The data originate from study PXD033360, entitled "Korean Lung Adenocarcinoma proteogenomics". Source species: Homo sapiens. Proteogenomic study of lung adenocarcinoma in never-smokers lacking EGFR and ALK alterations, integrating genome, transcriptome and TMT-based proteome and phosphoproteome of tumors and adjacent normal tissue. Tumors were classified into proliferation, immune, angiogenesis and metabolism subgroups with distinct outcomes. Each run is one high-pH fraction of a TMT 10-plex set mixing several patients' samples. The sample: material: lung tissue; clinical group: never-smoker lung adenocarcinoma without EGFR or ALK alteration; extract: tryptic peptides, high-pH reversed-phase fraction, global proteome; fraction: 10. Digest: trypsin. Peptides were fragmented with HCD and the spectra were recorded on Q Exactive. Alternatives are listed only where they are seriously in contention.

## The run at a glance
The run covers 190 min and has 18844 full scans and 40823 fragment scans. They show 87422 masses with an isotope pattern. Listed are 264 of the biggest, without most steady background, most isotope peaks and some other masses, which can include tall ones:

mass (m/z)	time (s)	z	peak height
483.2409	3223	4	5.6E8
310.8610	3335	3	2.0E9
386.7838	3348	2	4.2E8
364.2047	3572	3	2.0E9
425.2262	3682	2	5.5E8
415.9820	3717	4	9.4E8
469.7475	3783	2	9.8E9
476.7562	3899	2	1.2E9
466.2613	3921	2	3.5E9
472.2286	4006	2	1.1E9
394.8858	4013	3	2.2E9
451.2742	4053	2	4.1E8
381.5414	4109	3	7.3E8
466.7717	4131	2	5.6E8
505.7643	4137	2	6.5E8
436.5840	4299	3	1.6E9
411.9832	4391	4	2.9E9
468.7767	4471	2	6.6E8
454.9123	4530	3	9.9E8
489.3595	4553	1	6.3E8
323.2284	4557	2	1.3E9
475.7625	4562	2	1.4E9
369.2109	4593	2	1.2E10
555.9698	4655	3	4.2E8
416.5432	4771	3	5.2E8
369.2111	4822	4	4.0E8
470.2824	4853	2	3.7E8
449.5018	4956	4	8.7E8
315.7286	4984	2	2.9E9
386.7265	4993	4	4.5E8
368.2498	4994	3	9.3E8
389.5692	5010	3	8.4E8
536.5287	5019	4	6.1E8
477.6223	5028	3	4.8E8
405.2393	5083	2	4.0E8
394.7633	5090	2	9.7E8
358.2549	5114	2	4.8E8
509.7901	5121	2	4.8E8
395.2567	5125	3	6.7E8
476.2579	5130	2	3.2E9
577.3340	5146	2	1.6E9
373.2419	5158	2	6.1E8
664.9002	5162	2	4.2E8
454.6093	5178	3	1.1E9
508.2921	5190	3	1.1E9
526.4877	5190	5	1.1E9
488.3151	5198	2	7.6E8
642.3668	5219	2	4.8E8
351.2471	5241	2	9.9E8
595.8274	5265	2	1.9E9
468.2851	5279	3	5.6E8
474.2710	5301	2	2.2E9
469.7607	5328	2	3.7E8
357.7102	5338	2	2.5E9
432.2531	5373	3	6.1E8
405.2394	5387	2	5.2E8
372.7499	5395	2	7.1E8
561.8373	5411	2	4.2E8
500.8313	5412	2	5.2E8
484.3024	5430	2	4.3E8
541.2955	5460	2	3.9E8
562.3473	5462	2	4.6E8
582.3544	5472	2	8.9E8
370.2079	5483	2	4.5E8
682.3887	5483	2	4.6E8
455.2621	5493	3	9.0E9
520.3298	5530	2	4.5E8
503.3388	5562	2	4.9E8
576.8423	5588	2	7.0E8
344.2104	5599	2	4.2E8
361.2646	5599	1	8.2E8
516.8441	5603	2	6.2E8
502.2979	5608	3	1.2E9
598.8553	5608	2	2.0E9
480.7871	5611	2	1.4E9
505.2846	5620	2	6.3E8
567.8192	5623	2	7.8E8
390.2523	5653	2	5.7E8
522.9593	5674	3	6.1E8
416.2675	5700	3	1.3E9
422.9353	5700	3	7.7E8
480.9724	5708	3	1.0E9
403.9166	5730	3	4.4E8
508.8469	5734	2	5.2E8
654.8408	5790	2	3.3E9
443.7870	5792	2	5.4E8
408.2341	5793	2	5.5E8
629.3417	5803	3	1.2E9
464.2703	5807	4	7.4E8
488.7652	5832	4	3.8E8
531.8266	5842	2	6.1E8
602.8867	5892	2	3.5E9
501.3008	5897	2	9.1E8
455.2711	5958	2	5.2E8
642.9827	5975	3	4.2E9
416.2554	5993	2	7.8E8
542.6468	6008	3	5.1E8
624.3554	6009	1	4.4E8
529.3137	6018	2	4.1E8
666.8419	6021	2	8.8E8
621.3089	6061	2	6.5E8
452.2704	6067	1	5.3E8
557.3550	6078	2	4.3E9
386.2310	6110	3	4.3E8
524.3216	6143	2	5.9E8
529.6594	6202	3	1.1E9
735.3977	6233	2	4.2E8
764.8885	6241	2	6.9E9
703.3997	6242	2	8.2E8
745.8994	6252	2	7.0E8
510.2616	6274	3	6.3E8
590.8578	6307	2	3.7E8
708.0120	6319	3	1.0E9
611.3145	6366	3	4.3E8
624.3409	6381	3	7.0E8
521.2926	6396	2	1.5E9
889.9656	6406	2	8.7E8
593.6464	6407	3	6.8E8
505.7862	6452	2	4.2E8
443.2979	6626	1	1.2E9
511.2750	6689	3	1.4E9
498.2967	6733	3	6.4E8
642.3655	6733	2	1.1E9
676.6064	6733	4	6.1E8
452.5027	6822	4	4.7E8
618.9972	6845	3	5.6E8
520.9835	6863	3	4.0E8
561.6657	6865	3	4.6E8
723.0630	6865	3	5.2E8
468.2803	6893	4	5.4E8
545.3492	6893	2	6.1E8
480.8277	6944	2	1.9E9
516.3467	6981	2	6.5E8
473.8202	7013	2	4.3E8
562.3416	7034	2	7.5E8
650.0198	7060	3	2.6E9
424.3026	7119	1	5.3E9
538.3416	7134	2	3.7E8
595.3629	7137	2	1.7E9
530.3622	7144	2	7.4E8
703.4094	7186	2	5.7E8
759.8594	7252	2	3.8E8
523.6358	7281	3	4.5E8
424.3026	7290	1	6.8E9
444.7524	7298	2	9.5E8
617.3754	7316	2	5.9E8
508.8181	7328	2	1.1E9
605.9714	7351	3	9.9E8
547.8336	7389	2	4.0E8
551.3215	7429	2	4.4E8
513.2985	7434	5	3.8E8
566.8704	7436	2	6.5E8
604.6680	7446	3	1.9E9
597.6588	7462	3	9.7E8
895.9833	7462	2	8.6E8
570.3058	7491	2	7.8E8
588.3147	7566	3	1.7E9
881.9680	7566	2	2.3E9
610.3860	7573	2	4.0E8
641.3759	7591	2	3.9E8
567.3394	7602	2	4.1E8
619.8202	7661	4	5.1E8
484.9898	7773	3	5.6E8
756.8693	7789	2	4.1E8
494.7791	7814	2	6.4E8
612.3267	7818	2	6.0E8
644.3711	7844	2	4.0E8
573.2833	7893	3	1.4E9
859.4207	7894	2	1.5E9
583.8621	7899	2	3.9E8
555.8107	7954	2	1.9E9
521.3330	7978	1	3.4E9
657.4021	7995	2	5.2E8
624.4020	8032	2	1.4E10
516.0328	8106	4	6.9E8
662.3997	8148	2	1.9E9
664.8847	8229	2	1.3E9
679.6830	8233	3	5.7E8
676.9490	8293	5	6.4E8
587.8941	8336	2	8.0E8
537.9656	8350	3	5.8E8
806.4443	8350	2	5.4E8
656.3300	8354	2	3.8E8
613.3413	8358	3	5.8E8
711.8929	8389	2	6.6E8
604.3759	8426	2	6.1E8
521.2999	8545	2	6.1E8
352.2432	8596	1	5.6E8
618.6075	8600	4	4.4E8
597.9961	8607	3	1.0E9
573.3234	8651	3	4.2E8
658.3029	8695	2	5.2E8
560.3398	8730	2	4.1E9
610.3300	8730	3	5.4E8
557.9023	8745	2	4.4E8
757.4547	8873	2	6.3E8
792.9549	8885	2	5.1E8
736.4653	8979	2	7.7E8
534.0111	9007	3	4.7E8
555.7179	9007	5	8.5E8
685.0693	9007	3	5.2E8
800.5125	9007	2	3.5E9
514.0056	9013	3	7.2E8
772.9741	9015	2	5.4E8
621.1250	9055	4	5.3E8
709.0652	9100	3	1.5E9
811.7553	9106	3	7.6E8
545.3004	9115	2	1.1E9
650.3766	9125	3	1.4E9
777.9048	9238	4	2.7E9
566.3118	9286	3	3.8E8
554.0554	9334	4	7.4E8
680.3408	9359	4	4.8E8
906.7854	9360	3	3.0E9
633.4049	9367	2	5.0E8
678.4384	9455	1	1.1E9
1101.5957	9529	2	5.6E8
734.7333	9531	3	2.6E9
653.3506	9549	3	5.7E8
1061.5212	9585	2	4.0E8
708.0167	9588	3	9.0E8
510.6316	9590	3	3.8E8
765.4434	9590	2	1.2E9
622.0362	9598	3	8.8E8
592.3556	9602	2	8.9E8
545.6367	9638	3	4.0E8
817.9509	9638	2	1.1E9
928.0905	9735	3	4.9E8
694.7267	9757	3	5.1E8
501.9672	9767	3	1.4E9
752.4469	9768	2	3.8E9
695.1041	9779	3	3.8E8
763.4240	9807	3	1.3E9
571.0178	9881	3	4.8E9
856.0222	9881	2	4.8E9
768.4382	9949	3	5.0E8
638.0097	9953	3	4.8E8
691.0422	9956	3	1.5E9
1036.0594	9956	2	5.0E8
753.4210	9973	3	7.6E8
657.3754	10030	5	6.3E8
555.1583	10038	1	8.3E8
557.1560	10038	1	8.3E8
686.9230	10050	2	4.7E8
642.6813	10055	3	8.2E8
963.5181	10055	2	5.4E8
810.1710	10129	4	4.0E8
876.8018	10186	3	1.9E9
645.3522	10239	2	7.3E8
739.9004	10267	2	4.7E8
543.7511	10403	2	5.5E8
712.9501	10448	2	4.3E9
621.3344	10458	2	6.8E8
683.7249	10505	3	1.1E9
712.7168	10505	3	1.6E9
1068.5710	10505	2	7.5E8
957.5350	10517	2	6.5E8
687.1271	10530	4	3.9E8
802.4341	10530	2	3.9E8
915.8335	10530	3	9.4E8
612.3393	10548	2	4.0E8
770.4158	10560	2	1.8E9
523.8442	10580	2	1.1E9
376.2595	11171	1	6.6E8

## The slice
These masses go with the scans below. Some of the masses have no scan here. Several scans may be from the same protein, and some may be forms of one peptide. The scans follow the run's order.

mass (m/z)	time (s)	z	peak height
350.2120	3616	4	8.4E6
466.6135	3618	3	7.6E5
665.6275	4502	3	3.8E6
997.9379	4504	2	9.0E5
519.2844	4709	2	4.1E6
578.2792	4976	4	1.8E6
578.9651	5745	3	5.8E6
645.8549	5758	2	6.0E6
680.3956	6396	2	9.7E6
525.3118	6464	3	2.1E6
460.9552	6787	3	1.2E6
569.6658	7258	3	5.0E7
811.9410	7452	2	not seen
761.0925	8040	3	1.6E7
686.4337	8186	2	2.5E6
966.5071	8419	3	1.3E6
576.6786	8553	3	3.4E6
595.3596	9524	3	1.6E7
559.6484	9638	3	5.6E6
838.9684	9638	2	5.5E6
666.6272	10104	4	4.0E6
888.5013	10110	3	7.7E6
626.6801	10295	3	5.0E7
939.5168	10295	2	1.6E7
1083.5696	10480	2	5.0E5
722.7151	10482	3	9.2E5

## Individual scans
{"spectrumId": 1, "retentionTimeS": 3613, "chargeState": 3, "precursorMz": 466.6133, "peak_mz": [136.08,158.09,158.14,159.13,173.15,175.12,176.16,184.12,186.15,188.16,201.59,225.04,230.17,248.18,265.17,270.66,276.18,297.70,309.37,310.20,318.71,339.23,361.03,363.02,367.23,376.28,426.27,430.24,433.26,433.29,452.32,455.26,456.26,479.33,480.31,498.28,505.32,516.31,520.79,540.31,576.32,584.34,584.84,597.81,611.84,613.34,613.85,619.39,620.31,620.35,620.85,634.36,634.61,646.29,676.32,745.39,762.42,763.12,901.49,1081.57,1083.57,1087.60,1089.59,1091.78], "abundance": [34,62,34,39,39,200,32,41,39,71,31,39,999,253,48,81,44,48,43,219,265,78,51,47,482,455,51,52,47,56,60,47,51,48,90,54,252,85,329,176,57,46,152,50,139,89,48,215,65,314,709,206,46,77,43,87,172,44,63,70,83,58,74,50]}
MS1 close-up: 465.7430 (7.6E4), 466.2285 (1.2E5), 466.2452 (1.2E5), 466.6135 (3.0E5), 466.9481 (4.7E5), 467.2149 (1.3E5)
Candidate sequences:
* [+229.1629]-HLRQEEK[+229.1629] [99%]
Marked peaks:
b1²⁺ 184.12
whole tag 230.17
b3-NH3²⁺ 310.20
b3²⁺ 318.71
a1 339.23
b1 367.23
y1 376.28
a2 452.32
b2 480.31
y2 505.32
y6²⁺ 516.31
b3-NH3 619.39
y3 634.36
y4-NH3 745.39
y4 762.42
y5-NH3 901.49

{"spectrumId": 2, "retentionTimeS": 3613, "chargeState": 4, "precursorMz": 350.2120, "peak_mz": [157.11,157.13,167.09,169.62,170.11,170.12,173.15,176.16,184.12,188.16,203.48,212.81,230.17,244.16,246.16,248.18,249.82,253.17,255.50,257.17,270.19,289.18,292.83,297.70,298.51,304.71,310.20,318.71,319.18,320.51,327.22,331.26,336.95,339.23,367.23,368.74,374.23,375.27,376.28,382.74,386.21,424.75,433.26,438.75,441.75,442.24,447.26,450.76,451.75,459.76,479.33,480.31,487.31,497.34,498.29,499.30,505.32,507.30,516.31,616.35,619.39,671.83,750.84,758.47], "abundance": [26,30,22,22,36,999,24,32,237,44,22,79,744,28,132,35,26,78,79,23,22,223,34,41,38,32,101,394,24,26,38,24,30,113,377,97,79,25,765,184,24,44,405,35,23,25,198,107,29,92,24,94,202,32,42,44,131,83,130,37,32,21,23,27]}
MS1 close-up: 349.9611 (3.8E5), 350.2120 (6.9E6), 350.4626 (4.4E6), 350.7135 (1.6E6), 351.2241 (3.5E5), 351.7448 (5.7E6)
The same neutral mass as scan 1, at another charge and at about the same time. Shared peaks include scan 1's b1, b1²⁺, b2, b3²⁺, y1, y2 and y6²⁺.
Candidate sequences:
* [+229.1629]-HLRQEEK[+229.1629] [99%]
Marked peaks:
b1²⁺ 184.12
b3³⁺ 212.81
whole tag 230.17
y2-H2O²⁺ 244.16
y2²⁺ 253.17
b4³⁺ 255.50
internal-LR 270.19
b5³⁺ 298.51
b3-NH3²⁺ 310.20
b3²⁺ 318.71
a1 339.23
b1 367.23
b4-NH3²⁺ 374.23
y1 376.28
b4²⁺ 382.74
b5-NH3²⁺ 438.75
b5²⁺ 447.26
y5-H2O²⁺ 450.76
y5²⁺ 459.76
b2 480.31
y2-H2O 487.31
y2 505.32
y6-H2O²⁺ 507.30
y6²⁺ 516.31
y3-H2O 616.35
b3-NH3 619.39

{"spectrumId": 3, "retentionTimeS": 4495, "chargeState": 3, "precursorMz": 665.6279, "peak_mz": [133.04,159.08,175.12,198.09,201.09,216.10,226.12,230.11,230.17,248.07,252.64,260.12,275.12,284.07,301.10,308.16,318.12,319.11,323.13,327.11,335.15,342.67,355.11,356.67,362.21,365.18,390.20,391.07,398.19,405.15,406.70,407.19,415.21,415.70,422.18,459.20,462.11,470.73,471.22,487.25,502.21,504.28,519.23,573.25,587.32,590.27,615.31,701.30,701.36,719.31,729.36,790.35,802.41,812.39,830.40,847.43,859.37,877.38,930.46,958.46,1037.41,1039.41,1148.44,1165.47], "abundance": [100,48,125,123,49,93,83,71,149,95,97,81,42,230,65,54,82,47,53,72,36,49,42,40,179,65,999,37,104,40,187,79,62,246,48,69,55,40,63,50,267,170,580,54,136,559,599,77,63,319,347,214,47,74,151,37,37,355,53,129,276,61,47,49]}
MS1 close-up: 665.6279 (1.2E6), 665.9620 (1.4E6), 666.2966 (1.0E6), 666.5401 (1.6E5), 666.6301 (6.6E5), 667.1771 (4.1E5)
Candidate sequences:
* [+229.1629]-C[+57.0215]PQNTQC[+57.0215]SAEAPSC[+57.0215]R [99%]
Marked peaks:
immonium C(cam) 133.04
internal-SA 159.08
y1 175.12
internal-NT-H2O 198.09
internal-AE 201.09
internal-NT 216.10
internal-PQ 226.12
internal-TQ 230.11
whole tag 230.17
internal-C[+57.0215]S 248.07
y4²⁺ 260.12
internal-C[+57.0215]SA-H2O 301.10
y2-NH3 318.12
internal-C[+57.0215]SA 319.11
y2 335.15
a1 362.21
b1 390.20
y3-NH3 405.15
y3 422.18
b2 487.25
y4-NH3 502.21
y4 519.23
y5-NH3 573.25
a3 587.32
y5 590.27
b3 615.31
y6-H2O 701.30
a4 701.36
y6 719.31
b4 729.36
y7 790.35
a5 802.41
b5-H2O 812.39
b5 830.40
y8-H2O 859.37
y8 877.38
a6 930.46
b6 958.46
y9 1037.41
y10-NH3 1148.44
y10 1165.47

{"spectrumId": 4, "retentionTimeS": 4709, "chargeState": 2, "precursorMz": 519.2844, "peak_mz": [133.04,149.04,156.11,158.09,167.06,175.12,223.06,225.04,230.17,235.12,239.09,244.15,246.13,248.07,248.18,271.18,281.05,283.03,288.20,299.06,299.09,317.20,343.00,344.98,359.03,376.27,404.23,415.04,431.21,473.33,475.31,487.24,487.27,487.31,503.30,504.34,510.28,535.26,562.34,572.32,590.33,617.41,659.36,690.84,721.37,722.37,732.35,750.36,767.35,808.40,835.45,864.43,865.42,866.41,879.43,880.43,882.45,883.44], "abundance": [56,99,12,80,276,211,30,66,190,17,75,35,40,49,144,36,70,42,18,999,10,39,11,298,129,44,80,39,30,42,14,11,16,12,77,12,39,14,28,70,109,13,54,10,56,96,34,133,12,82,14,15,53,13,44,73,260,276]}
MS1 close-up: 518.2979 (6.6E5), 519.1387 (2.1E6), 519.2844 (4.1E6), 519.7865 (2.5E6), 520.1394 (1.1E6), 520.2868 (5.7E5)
Candidate sequences:
* [+229.1629]-SSVSC[+57.0215]IR [99%]
Marked peaks:
immonium C(cam) 133.04
y1-NH3 158.09
y1 175.12
whole tag 230.17
y2-NH3 271.18
y2 288.20
b1 317.20
b2 404.23
y3-NH3 431.21
a3 475.31
b3 503.30
p-H2O²⁺ 510.28
y4 535.26
a4 562.34
b4-H2O 572.32
b4 590.33
y6 721.37
a5 722.37
b5-H2O 732.35
b5 750.36

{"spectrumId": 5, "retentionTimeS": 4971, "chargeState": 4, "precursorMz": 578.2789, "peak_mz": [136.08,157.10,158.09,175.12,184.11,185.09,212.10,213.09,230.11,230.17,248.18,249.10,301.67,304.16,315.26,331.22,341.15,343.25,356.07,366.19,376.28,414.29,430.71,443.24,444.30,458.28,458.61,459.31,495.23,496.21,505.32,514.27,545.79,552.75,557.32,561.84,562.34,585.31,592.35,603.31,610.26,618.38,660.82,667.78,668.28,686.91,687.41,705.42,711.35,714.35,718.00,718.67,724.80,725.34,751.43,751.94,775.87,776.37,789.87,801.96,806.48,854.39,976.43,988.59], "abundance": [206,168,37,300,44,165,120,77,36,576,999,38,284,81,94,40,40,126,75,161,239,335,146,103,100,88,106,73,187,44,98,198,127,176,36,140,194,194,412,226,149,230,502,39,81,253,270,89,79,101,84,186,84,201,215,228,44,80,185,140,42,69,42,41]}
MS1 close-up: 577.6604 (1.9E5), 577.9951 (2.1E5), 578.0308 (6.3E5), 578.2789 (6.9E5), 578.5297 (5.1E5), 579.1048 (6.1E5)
Candidate sequences:
* [+229.1629]-IAYQRNDDDEEEAARER with an M+1 precursor [99%]
Marked peaks:
immonium Y 136.08
y1-NH3 158.09
y1 175.12
whole tag 230.17
y5²⁺ 301.67
y2 304.16
a1 315.26
b1 343.25
y6²⁺ 366.19
b2 414.29
y7²⁺ 430.71
y3-NH3 443.24
y8²⁺ 495.23
y4-NH3 514.27
b7²⁺ 545.79
y9²⁺ 552.75
y5-NH3 585.31
b8²⁺ 603.31
y10²⁺ 610.26
b9²⁺ 660.82
y11²⁺ 667.78
y11²⁺ 13C 668.28
y6-NH3 714.35
y12²⁺ 724.80
b10²⁺ 725.34
b11²⁺ 789.87
b12²⁺ 854.39

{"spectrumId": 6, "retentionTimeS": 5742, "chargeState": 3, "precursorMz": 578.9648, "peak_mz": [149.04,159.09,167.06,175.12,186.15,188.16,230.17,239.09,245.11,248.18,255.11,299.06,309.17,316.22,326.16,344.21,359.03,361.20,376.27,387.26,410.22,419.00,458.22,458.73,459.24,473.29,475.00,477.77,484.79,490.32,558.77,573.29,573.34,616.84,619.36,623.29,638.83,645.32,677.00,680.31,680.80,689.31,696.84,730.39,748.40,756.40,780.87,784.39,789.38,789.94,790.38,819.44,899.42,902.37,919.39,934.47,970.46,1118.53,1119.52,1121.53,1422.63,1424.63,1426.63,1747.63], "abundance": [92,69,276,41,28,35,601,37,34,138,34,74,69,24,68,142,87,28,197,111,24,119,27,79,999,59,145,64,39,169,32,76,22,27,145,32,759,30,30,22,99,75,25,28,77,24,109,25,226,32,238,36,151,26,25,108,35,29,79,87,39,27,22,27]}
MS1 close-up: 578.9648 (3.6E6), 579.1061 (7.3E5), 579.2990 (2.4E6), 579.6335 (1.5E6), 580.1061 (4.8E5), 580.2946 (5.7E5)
Candidate sequences:
* [+229.1629]-NDWRDAEENK[+229.1629] [99%]
Marked peaks:
immonium W 159.09
whole tag 230.17
a1 316.22
b1 344.21
y1 376.27
internal-DWR 458.22
b5²⁺ 458.73
b2 459.24
y2-NH3 473.29
y2 490.32
b7²⁺ 558.77
p-NH3³⁺ 573.29
y3 619.36
b8²⁺ 623.29
y8²⁺ 638.83
b3 645.32
b9²⁺ 680.31
y4-H2O 730.39
y4 748.40
b4-NH3 784.39
y5 819.44
b5-NH3 899.42
y6 934.47
b6-NH3 970.46

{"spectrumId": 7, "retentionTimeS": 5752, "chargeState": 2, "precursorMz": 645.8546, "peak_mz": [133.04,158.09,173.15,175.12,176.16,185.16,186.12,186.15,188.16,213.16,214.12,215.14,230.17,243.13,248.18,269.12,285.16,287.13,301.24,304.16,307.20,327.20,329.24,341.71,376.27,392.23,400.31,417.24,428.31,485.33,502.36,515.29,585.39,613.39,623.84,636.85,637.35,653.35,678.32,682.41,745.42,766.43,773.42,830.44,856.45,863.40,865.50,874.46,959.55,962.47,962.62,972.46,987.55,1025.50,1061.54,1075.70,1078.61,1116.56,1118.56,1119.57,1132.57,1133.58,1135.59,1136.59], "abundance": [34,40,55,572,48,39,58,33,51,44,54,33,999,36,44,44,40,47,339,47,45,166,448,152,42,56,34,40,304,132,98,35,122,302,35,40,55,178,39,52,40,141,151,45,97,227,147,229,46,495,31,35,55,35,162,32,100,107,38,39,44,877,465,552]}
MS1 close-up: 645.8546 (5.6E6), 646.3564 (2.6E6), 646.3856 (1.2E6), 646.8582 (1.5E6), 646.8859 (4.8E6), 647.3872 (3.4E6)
Candidate sequences:
* [+229.1629]-VVGQC[+57.0215]TIER [99%]
Marked peaks:
immonium C(cam) 133.04
y1-NH3 158.09
y1 175.12
internal-TI 215.14
whole tag 230.17
internal-IE 243.13
internal-VGQ 285.16
y2-NH3 287.13
a1 301.24
y2 304.16
b1 329.24
a2 400.31
y3 417.24
b2 428.31
b3 485.33
a4 585.39
b4 613.39
p-H2O²⁺ 636.85
p-NH3²⁺ 637.35
y5 678.32
a5 745.42
b5 773.42
b6-H2O 856.45
y7 863.40
b6 874.46
a7 959.55
y8 962.47
b7 987.55

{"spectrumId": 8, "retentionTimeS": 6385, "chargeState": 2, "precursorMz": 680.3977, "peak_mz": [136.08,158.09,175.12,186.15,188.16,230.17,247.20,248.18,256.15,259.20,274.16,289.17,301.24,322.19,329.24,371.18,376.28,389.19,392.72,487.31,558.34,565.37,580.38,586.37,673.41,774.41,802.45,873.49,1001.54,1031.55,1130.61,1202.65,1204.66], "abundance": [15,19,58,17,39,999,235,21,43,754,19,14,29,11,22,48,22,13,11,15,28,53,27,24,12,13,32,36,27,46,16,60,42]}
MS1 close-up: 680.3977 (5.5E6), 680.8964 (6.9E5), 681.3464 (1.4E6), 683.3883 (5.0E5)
Candidate sequences:
* [+229.1629]-VGTVSEAQLAR [90%]
Marked peaks:
y1-NH3 158.09
y1 175.12
whole tag 230.17
a1 301.24
b1 329.24
b3 487.31
y5 558.34
b4 586.37
b5 673.41
y7 774.41
b6 802.45
b7 873.49
b8 1001.54
y10 1031.55

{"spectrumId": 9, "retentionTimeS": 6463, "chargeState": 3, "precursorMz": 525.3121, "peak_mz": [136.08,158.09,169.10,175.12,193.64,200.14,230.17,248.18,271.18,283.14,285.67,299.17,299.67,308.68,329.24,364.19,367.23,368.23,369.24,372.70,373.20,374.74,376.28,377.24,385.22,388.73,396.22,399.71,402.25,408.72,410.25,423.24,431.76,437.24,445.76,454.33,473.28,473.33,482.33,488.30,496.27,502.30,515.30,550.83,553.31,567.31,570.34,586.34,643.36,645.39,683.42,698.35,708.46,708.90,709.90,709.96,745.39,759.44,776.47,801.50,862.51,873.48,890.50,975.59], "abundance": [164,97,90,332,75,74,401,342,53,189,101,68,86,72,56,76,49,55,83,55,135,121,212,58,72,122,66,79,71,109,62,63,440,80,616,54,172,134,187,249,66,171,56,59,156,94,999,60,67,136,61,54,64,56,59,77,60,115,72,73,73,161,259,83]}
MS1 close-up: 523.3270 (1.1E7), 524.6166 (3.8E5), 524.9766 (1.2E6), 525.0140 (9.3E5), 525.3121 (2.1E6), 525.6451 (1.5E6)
Candidate sequences:
* [+229.1629]-RIYNNIPANLR with an M+1 precursor [99%]
Marked peaks:
immonium Y 136.08
y1-NH3 158.09
internal-PA 169.10
y1 175.12
b1²⁺ 193.64
whole tag 230.17
y2-NH3 271.18
internal-PAN 283.14
y5²⁺ 285.67
internal-ANL 299.17
y3-NH3 385.22
b4²⁺ 388.73
internal-NIPA 396.22
y3 402.25
b5-NH3²⁺ 437.24
b5²⁺ 445.76
y4 473.28
b2-NH3 482.33
b6²⁺ 502.30
b7²⁺ 550.83
y5-NH3 553.31
y5 570.34
b8²⁺ 586.34
b9²⁺ 643.36
b3-NH3 645.39
y6 683.42
b4-NH3 759.44
b4 776.47
a5 862.51
b5-NH3 873.48
b5 890.50

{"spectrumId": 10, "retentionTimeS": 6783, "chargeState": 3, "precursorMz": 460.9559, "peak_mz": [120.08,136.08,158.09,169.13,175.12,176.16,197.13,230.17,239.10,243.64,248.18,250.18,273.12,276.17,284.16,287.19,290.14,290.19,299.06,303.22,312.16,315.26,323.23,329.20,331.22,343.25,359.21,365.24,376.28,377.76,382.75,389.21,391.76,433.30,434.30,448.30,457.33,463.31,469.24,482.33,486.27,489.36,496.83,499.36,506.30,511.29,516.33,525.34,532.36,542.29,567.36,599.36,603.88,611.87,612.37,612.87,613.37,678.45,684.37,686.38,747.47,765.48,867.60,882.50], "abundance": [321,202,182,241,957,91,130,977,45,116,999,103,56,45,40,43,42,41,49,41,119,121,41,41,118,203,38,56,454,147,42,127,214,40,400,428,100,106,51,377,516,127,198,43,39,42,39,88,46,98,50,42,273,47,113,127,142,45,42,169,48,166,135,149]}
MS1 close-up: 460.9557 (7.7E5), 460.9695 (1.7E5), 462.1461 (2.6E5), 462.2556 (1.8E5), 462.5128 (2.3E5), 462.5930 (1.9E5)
Candidate sequences:
* [+229.1629]-IRPVSLPVDR [99%]
Marked peaks:
y1-NH3 158.09
internal-PV-CO 169.13
y1 175.12
internal-PV 197.13
whole tag 230.17
y4²⁺ 243.64
b2²⁺ 250.18
y2-NH3 273.12
internal-PVS 284.16
y2 290.14
b3-NH3²⁺ 290.19
internal-PVD 312.16
a1 315.26
b1 343.25
b5-H2O²⁺ 382.75
y3 389.21
b5²⁺ 391.76
b6²⁺ 448.30
y4-NH3 469.24
b2-NH3 482.33
y4 486.27
b7²⁺ 496.83
b2 499.36
y9-NH3²⁺ 511.29
y5 599.36
b9²⁺ 603.88
b4-NH3 678.45
y6 686.38
b5-NH3 765.48
y8 882.50

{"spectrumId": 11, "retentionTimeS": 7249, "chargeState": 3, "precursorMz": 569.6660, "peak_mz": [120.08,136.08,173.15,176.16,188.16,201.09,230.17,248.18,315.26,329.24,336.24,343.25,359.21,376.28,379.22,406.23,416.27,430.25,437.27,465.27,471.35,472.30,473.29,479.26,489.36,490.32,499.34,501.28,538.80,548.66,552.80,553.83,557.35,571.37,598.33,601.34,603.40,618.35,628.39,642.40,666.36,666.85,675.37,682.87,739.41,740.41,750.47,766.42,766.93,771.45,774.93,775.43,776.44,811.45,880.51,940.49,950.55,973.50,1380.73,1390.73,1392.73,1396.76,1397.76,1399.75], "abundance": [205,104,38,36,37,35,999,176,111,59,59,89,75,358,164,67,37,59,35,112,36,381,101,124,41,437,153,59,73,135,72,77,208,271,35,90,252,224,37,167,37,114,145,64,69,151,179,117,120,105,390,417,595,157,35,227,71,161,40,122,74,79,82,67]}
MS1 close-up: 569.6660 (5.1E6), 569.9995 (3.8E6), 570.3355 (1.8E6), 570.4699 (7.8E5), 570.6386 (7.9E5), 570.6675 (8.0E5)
Candidate sequences:
* [+229.1629]-IEERAEFLNK[+229.1629] [99%]
Marked peaks:
immonium F 120.08
whole tag 230.17
a1 315.26
b1 343.25
y1 376.28
b4²⁺ 379.22
b5-NH3²⁺ 406.23
b2 472.30
y2-NH3 473.29
b6²⁺ 479.26
y2 490.32
b7²⁺ 552.80
y7²⁺ 553.83
b3 601.34
y3 603.40
y8²⁺ 618.35
b9²⁺ 666.36
y9²⁺ 682.87
b4-NH3 740.41
y4 750.47
b5-NH3 811.45
b6-NH3 940.49
y6 950.55

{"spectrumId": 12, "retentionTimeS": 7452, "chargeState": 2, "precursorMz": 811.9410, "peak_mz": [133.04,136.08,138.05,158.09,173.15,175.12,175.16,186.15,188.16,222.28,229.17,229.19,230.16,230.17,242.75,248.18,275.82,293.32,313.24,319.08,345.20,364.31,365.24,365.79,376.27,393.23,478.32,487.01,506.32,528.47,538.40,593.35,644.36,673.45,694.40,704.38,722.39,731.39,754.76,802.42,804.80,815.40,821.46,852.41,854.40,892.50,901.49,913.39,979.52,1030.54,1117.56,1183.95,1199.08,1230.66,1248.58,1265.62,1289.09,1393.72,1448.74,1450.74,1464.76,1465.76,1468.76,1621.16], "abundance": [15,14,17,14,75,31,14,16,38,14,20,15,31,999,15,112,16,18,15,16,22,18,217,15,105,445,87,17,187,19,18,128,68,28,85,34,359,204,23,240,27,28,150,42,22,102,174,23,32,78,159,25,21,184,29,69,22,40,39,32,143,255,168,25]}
Candidate sequences:
* [+229.1629]-YLSEVASGD[-18.0106]NK[+229.1629] [85%]
* another sequence or form [15%]
Marked peaks:
immonium Y 136.08
whole tag 230.17
a1 365.24
y1 376.27
b1 393.23
a2 478.32
b2 506.32
b3 593.35
y4 644.36
a4 694.40
b4-H2O 704.38
b4 722.39
y5 731.39
y6 802.42
b5 821.46
b6 892.50
y7 901.49
b7 979.52
y8 1030.54
y9 1117.56
y10 1230.66

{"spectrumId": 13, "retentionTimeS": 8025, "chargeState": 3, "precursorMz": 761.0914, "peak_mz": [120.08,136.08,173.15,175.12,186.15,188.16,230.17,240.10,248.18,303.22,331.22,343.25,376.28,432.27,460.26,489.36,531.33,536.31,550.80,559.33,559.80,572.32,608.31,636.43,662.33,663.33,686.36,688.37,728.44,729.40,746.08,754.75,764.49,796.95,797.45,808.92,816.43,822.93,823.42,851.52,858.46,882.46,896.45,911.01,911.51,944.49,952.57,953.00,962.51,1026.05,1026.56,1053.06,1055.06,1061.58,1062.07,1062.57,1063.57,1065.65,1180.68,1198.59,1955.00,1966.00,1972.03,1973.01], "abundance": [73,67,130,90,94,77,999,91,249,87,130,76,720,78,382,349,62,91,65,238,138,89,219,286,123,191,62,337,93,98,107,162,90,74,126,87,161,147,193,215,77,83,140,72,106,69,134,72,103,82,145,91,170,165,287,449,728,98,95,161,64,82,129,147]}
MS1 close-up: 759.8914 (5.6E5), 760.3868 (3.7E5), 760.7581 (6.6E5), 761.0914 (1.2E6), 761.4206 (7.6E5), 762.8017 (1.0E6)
Candidate sequences:
* [+229.1629]-TEVEQQRDLTSQFLK[+229.1629] with an M+1 precursor [99%]
Marked peaks:
immonium F 120.08
whole tag 230.17
a1 303.22
b1 331.22
y1 376.28
a2 432.27
b2 460.26
y2 489.36
a3 531.33
b7²⁺ 550.80
b3 559.33
b8²⁺ 608.31
y3 636.43
b4 688.37
p-H2O³⁺ 754.75
y4 764.49
y11²⁺ 796.95
y11²⁺ 13C 797.45
b5 816.43
b12²⁺ 822.93
b12²⁺ 13C 823.42
y5 851.52
b13²⁺ 896.45
y13²⁺ 911.01
y13²⁺ 13C 911.51
b6 944.49
y6 952.57
b14²⁺ 953.00
y7 1065.65
y8 1180.68
b8-NH3 1198.59

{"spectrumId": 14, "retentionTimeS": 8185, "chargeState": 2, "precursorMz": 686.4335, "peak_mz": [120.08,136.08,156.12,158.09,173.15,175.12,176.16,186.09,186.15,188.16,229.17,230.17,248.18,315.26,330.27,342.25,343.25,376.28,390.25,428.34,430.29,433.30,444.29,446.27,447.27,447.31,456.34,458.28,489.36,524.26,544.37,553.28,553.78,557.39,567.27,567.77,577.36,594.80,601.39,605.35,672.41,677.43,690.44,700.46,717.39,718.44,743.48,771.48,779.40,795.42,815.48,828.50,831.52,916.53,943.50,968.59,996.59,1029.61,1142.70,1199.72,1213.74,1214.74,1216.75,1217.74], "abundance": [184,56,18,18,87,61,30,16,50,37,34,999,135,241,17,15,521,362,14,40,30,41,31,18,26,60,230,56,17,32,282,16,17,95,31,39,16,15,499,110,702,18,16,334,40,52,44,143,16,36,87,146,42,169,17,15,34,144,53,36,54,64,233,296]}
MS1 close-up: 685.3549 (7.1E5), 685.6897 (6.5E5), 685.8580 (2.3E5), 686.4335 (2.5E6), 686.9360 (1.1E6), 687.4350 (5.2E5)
Candidate sequences:
* [+229.1629]-LLTDVGPAK[+229.1629] [99%]
Marked peaks:
whole tag 230.17
a1 315.26
b1 343.25
y1 376.28
a2 428.34
y2-NH3 430.29
y2 447.31
b2 456.34
y3 544.37
b3 557.39
y4 601.39
b4 672.41
p-H2O²⁺ 677.43
y5 700.46
a5 743.48
b5 771.48
y6 815.48
b6 828.50
y7 916.53
a8 968.59
b8 996.59
y8 1029.61

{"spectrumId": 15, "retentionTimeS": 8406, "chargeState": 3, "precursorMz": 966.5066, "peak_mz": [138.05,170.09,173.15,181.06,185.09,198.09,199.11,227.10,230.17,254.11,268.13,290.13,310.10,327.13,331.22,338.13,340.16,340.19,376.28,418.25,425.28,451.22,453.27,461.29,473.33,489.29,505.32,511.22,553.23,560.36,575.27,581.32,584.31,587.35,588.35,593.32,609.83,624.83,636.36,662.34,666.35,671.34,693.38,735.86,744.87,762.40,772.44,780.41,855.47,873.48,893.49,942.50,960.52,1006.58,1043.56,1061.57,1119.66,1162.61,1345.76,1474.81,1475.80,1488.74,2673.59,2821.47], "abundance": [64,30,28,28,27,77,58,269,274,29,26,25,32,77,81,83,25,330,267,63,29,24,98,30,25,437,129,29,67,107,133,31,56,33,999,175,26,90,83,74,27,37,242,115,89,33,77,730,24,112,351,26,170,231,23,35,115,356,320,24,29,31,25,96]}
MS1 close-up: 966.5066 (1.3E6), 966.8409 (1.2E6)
Candidate sequences:
* [+229.1629]-TSAVPSTSTM[+15.9949]SQEPELLISGMEK[+229.1629] [90%]
Marked peaks:
internal-PS 185.09
internal-EP-CO 199.11
internal-EP 227.10
whole tag 230.17
internal-TST 290.13
b1 331.22
internal-PEL 340.19
y1 376.28
b2 418.25
internal-PELL 453.27
a3 461.29
b3 489.29
y2 505.32
a4 560.36
b4 588.35
y3 636.36
y4 693.38
y5-H2O 762.40
b6 772.44
y5 780.41
b7-H2O 855.47
b7 873.48
y6 893.49
b8-H2O 942.50
b8 960.52
y7 1006.58
b9-H2O 1043.56
b9 1061.57
y8 1119.66
y10 1345.76
y11 1474.81
b13-CH4SO 1488.74

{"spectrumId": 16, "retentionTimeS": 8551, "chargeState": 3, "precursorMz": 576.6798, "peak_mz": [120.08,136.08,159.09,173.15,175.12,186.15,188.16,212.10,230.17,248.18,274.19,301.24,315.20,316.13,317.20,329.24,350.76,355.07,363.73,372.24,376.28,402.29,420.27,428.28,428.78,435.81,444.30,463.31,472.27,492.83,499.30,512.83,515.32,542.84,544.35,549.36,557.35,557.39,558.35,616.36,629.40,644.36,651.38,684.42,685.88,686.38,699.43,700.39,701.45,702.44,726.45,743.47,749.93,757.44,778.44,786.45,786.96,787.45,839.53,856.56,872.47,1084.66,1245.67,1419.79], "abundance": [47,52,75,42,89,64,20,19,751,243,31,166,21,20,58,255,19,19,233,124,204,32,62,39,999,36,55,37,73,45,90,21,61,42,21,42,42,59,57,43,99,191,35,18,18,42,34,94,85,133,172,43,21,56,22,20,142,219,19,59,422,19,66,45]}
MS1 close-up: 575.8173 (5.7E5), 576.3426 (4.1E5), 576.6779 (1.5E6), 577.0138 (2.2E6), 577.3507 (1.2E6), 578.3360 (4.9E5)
Candidate sequences:
* [+229.1629]-VWELDLPNRK[+229.1629] [99%]
Marked peaks:
immonium W 159.09
internal-PN 212.10
whole tag 230.17
a1 301.24
y3-NH3²⁺ 315.20
internal-WE 316.13
b1 329.24
y4-NH3²⁺ 363.73
y4²⁺ 372.24
y1 376.28
y5-NH3²⁺ 420.27
y5²⁺ 428.78
b2 515.32
y7²⁺ 542.84
a3 616.36
y3-NH3 629.40
b3 644.36
y9²⁺ 700.39
y4-NH3 726.45
y4 743.47
b4 757.44
y5-NH3 839.53
y5 856.56
b5 872.47
y7 1084.66

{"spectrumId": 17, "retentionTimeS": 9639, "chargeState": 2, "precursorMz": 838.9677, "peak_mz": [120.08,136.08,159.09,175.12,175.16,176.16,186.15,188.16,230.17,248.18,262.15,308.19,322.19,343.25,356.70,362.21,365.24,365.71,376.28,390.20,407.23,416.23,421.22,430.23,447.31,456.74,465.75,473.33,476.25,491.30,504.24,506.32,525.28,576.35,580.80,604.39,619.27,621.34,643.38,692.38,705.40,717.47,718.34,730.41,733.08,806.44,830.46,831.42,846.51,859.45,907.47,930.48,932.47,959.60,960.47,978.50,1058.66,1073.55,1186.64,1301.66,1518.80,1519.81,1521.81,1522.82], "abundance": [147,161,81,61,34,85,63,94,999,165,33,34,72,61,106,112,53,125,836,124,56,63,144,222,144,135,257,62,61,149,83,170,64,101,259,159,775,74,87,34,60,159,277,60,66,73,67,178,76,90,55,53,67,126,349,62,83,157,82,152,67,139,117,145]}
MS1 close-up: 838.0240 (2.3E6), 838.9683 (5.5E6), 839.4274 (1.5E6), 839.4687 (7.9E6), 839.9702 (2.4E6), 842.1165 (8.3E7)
Candidate sequences:
* [+229.1629]-C[+57.0215]NDVLELLDK[+229.1629] [99%]
Marked peaks:
whole tag 230.17
a1 362.21
y1 376.28
b1 390.20
a2 476.25
y2 491.30
b2 504.24
y3 604.39
b3 619.27
y4 717.47
b4 718.34
p-NH3²⁺ 830.46
b5 831.42
y5 846.51
a6 932.47
y6 959.60
b6 960.47
y7 1058.66
b7 1073.55
b8 1186.64
b9 1301.66

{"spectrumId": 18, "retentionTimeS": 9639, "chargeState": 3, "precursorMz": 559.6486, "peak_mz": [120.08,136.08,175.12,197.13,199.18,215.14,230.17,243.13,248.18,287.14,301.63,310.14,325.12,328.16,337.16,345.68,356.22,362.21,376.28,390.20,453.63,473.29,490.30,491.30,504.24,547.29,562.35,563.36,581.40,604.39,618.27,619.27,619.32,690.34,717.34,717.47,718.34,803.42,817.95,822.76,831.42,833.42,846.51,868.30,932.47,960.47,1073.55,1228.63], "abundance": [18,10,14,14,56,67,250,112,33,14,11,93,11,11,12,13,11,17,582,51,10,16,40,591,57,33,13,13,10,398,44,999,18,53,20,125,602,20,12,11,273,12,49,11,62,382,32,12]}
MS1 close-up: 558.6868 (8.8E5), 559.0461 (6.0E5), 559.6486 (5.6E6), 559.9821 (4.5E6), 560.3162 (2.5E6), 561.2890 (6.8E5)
Same neutral mass as scan 17, at another charge and at about the same time. The peaks in common include scan 17's b5, b6, b7, y1, y2, y3, y4 and y5.
Candidate sequences:
* [+229.1629]-C[+57.0215]NDVLELLDK[+229.1629] [99%]
Marked peaks:
internal-LE-CO 215.14
whole tag 230.17
internal-LE 243.13
internal-LEL 356.22
a1 362.21
y1 376.28
b1 390.20
y2-H2O 473.29
y2 491.30
b2 504.24
y3 604.39
b3 619.27
a4 690.34
y4 717.47
b4 718.34
a5 803.42
b5 831.42
y5 846.51
a6 932.47
b6 960.47
b7 1073.55

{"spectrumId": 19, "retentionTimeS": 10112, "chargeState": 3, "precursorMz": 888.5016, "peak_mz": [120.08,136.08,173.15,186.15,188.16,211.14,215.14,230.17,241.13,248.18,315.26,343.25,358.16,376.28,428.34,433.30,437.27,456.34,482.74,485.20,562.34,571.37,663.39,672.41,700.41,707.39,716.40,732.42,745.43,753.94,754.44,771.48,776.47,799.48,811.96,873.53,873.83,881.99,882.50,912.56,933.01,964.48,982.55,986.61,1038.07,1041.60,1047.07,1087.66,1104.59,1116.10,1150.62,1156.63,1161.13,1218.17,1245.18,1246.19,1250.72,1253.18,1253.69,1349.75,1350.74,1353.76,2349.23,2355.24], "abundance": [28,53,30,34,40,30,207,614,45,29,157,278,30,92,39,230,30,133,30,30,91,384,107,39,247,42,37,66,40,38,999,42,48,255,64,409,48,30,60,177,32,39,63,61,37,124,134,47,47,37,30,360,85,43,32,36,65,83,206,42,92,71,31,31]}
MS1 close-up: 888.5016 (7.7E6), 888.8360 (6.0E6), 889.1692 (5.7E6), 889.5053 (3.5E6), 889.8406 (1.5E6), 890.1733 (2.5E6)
Candidate sequences:
* [+229.1629]-LIDEVIEDTRYTLPLTEGK[+229.1629] [99%]
Marked peaks:
immonium Y 136.08
internal-LP 211.14
internal-TL 215.14
whole tag 230.17
a1 315.26
b1 343.25
internal-IDE 358.16
y1 376.28
a2 428.34
y2 433.30
y6²⁺ 437.27
b2 456.34
y3 562.34
b3 571.37
y4 663.39
a4 672.41
b4 700.41
b10²⁺ 707.39
y11-H2O²⁺ 745.43
y11²⁺ 754.44
a5 771.48
y5 776.47
b5 799.48
y12²⁺ 811.96
y6 873.53
p-H2O³⁺ 882.50
b6 912.56
y14²⁺ 933.01
y15²⁺ 982.55
y7 986.61
y16-H2O²⁺ 1038.07
b7 1041.60
y16²⁺ 1047.07
y8 1087.66
y17²⁺ 1104.59
b17²⁺ 1116.10
b8 1156.63
y18²⁺ 1161.13
y9 1250.72

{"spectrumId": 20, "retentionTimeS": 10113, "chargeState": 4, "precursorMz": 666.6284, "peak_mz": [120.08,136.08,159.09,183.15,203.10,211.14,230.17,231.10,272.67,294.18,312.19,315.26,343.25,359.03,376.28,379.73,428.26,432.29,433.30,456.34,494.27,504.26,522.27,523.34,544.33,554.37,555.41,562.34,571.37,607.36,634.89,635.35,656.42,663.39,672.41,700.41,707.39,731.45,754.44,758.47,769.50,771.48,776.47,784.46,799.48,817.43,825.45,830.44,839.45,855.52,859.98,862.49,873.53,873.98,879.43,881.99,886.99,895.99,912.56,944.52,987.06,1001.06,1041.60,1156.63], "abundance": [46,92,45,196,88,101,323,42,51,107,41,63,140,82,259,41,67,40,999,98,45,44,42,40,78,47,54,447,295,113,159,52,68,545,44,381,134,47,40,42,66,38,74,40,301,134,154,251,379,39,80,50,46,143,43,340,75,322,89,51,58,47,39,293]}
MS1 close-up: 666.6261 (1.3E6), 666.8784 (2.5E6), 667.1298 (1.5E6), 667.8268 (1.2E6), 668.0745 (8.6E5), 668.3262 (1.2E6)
Same neutral mass as scan 19, at another charge and at about the same time. Shared peaks include that scan's b10²⁺, y1, y2, y3, y4, y5, y6 and y11²⁺.
Candidate sequences:
* [+229.1629]-LIDEVIEDTRYTLPLTEGK[+229.1629] [99%]
Marked peaks:
immonium Y 136.08
internal-LP-CO 183.15
internal-TE-CO 203.10
internal-LP 211.14
whole tag 230.17
internal-TE 231.10
y3-H2O²⁺ 272.67
internal-TLP-H2O 294.18
internal-TLP 312.19
a1 315.26
b1 343.25
y1 376.28
y5-H2O²⁺ 379.73
y6-H2O²⁺ 428.26
y2 433.30
b2 456.34
internal-TRYT 522.27
y8²⁺ 544.33
y3 562.34
b3 571.37
y4 663.39
a4 672.41
b4 700.41
b10²⁺ 707.39
y11²⁺ 754.44
y5-H2O 758.47
a5 771.48
y5 776.47
b5 799.48
b12-H2O²⁺ 830.44
b12²⁺ 839.45
y6-H2O 855.52
y6 873.53
b13-H2O²⁺ 886.99
b13²⁺ 895.99
b6 912.56
b14²⁺ 944.52
b15²⁺ 1001.06
b7 1041.60
b8 1156.63

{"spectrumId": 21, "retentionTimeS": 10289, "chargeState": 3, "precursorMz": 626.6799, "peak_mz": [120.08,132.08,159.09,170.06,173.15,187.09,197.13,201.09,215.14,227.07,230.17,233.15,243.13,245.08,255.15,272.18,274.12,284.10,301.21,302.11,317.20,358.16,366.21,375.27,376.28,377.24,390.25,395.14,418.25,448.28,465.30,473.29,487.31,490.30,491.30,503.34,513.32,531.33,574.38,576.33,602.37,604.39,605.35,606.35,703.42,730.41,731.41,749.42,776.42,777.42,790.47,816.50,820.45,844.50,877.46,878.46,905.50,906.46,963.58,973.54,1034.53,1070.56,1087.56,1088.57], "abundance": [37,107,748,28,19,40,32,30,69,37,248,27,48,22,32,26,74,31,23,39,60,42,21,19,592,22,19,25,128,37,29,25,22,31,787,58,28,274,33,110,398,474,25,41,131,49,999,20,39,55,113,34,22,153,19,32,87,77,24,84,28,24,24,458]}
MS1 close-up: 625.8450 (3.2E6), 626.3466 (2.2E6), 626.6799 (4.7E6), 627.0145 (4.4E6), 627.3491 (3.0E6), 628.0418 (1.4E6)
Candidate sequences:
* [+229.1629]-STLAEIEDWLDK[+229.1629] [99%]
Marked peaks:
immonium W 159.09
internal-TL-H2O 197.13
internal-AE 201.09
internal-TL 215.14
internal-ED-H2O 227.07
whole tag 230.17
internal-EI 243.13
internal-ED 245.08
internal-DW-CO 274.12
internal-DW 302.11
b1 317.20
internal-IED 358.16
y1 376.28
a2 390.25
b2 418.25
y2-H2O 473.29
y2 491.30
a3 503.34
b3-H2O 513.32
b3 531.33
a4 574.38
b4 602.37
y3 604.39
a5 703.42
b5 731.41
y4 790.47
a6 816.50
b6 844.50
y5 905.50
b7 973.54
y6 1034.53
b8-H2O 1070.56
b8 1088.57

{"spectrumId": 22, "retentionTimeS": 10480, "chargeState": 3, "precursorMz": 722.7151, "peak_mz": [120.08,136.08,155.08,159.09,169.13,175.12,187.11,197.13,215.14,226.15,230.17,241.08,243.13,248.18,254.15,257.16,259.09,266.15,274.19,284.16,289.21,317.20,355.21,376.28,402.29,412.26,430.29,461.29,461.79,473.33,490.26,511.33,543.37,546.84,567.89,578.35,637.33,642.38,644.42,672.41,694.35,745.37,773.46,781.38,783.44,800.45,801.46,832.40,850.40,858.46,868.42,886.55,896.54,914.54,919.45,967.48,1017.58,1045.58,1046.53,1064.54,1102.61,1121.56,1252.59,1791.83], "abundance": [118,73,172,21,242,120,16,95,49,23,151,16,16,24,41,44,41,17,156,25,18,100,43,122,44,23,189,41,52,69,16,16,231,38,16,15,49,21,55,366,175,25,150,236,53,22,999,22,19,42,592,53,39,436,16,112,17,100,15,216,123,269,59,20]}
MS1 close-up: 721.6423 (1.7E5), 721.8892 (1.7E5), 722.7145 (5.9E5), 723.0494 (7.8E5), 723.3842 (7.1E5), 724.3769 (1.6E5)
Candidate sequences:
* [+229.1629]-SILEELMGPVSSGFSEVR [99%]
Marked peaks:
immonium F 120.08
internal-GP 155.08
internal-PV-CO 169.13
y1 175.12
internal-VS 187.11
internal-PV 197.13
internal-LE-CO 215.14
whole tag 230.17
internal-EE-H2O 241.08
internal-LE 243.13
internal-GPV 254.15
y2-NH3 257.16
internal-EE 259.09
internal-PVS-H2O 266.15
y2 274.19
internal-PVS 284.16
a1 289.21
b1 317.20
a2 402.29
b2 430.29
y4 490.26
b3 543.37
y5 637.33
a4 644.42
b4 672.41
y6 694.35
a5 773.46
y7 781.38
b5-H2O 783.44
b5 801.46
y8-H2O 850.40
y8 868.42
a6 886.55
b6-H2O 896.54
b6 914.54
y9 967.48
a7 1017.58
b7 1045.58
y10-H2O 1046.53
y10 1064.54
b8 1102.61
y11 1121.56
y12 1252.59

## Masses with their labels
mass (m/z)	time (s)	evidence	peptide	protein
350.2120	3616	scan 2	[+229.1629]-HLRQEEK[+229.1629]	STING1
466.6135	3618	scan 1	[+229.1629]-HLRQEEK[+229.1629]	STING1
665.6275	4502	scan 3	[+229.1629]-C[+57.0215]PQNTQC[+57.0215]SAEAPSC[+57.0215]R	STAB1
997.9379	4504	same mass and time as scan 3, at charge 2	[+229.1629]-C[+57.0215]PQNTQC[+57.0215]SAEAPSC[+57.0215]R	STAB1
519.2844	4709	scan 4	[+229.1629]-SSVSC[+57.0215]IR	CFAP52
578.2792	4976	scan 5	[+229.1629]-IAYQRNDDDEEEAARER with an M+1 precursor	CALD1
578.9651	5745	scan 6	[+229.1629]-NDWRDAEENK[+229.1629]	CALD1
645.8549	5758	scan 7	[+229.1629]-VVGQC[+57.0215]TIER	MYOF
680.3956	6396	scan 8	[+229.1629]-VGTVSEAQLAR	MYOF
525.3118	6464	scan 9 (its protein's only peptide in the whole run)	[+229.1629]-RIYNNIPANLR with an M+1 precursor	CLPX (rests on one peptide)
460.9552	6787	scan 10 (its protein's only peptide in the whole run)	[+229.1629]-IRPVSLPVDR	ARHGAP29 (rests on one peptide)
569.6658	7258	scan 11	[+229.1629]-IEERAEFLNK[+229.1629]	CALD1
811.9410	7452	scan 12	[+229.1629]-YLSEVASGD[-18.0106]NK[+229.1629]	YWHAB
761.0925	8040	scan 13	[+229.1629]-TEVEQQRDLTSQFLK[+229.1629] with an M+1 precursor	NIBAN1
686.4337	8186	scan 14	[+229.1629]-LLTDVGPAK[+229.1629]	CFAP52
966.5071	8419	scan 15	[+229.1629]-TSAVPSTSTM[+15.9949]SQEPELLISGMEK[+229.1629]	STING1
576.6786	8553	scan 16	[+229.1629]-VWELDLPNRK[+229.1629]	CFAP52
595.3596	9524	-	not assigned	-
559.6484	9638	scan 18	[+229.1629]-C[+57.0215]NDVLELLDK[+229.1629]	YWHAB
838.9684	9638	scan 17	[+229.1629]-C[+57.0215]NDVLELLDK[+229.1629]	YWHAB
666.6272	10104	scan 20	[+229.1629]-LIDEVIEDTRYTLPLTEGK[+229.1629]	MYOF
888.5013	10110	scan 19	[+229.1629]-LIDEVIEDTRYTLPLTEGK[+229.1629]	MYOF
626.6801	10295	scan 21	[+229.1629]-STLAEIEDWLDK[+229.1629]	MYOF
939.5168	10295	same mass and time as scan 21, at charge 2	[+229.1629]-STLAEIEDWLDK[+229.1629]	MYOF
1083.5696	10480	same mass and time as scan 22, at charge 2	[+229.1629]-SILEELMGPVSSGFSEVR	NIBAN1
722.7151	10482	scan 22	[+229.1629]-SILEELMGPVSSGFSEVR	NIBAN1

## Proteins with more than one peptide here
- Scans 1, 2 and 15: 2 peptides of Stimulator of interferon genes protein (STING1, Q86WV6). These scans cover residues 332-338 and 348-370 of its 379 residues.
- Scans 4, 14 and 16: 3 peptides of Cilia- and flagella-associated protein 52 (CFAP52, Q8N1V2). These scans cover residues 184-193, 238-246 and 462-468 of its 620 residues.
- Scans 5, 6 and 11: 3 peptides of Caldesmon (CALD1, Q05682). These scans cover residues 25-41, 175-184 and 646-655 of its 793 residues.
- Scans 7, 8, 19, 20 and 21: 4 peptides of Myoferlin (MYOF, Q9NZM1). These scans cover residues 170-180, 694-712, 749-760 and 1388-1396 of its 2061 residues.
- Scans 12, 17 and 18: 2 peptides of 14-3-3 protein beta/alpha (YWHAB, P31946). These scans cover residues 96-105 and 130-140 of its 246 residues.
- Scans 13 and 22: 2 peptides of Protein Niban 1 (NIBAN1, Q9BZQ8). These scans cover residues 46-60 and 349-366 of its 928 residues.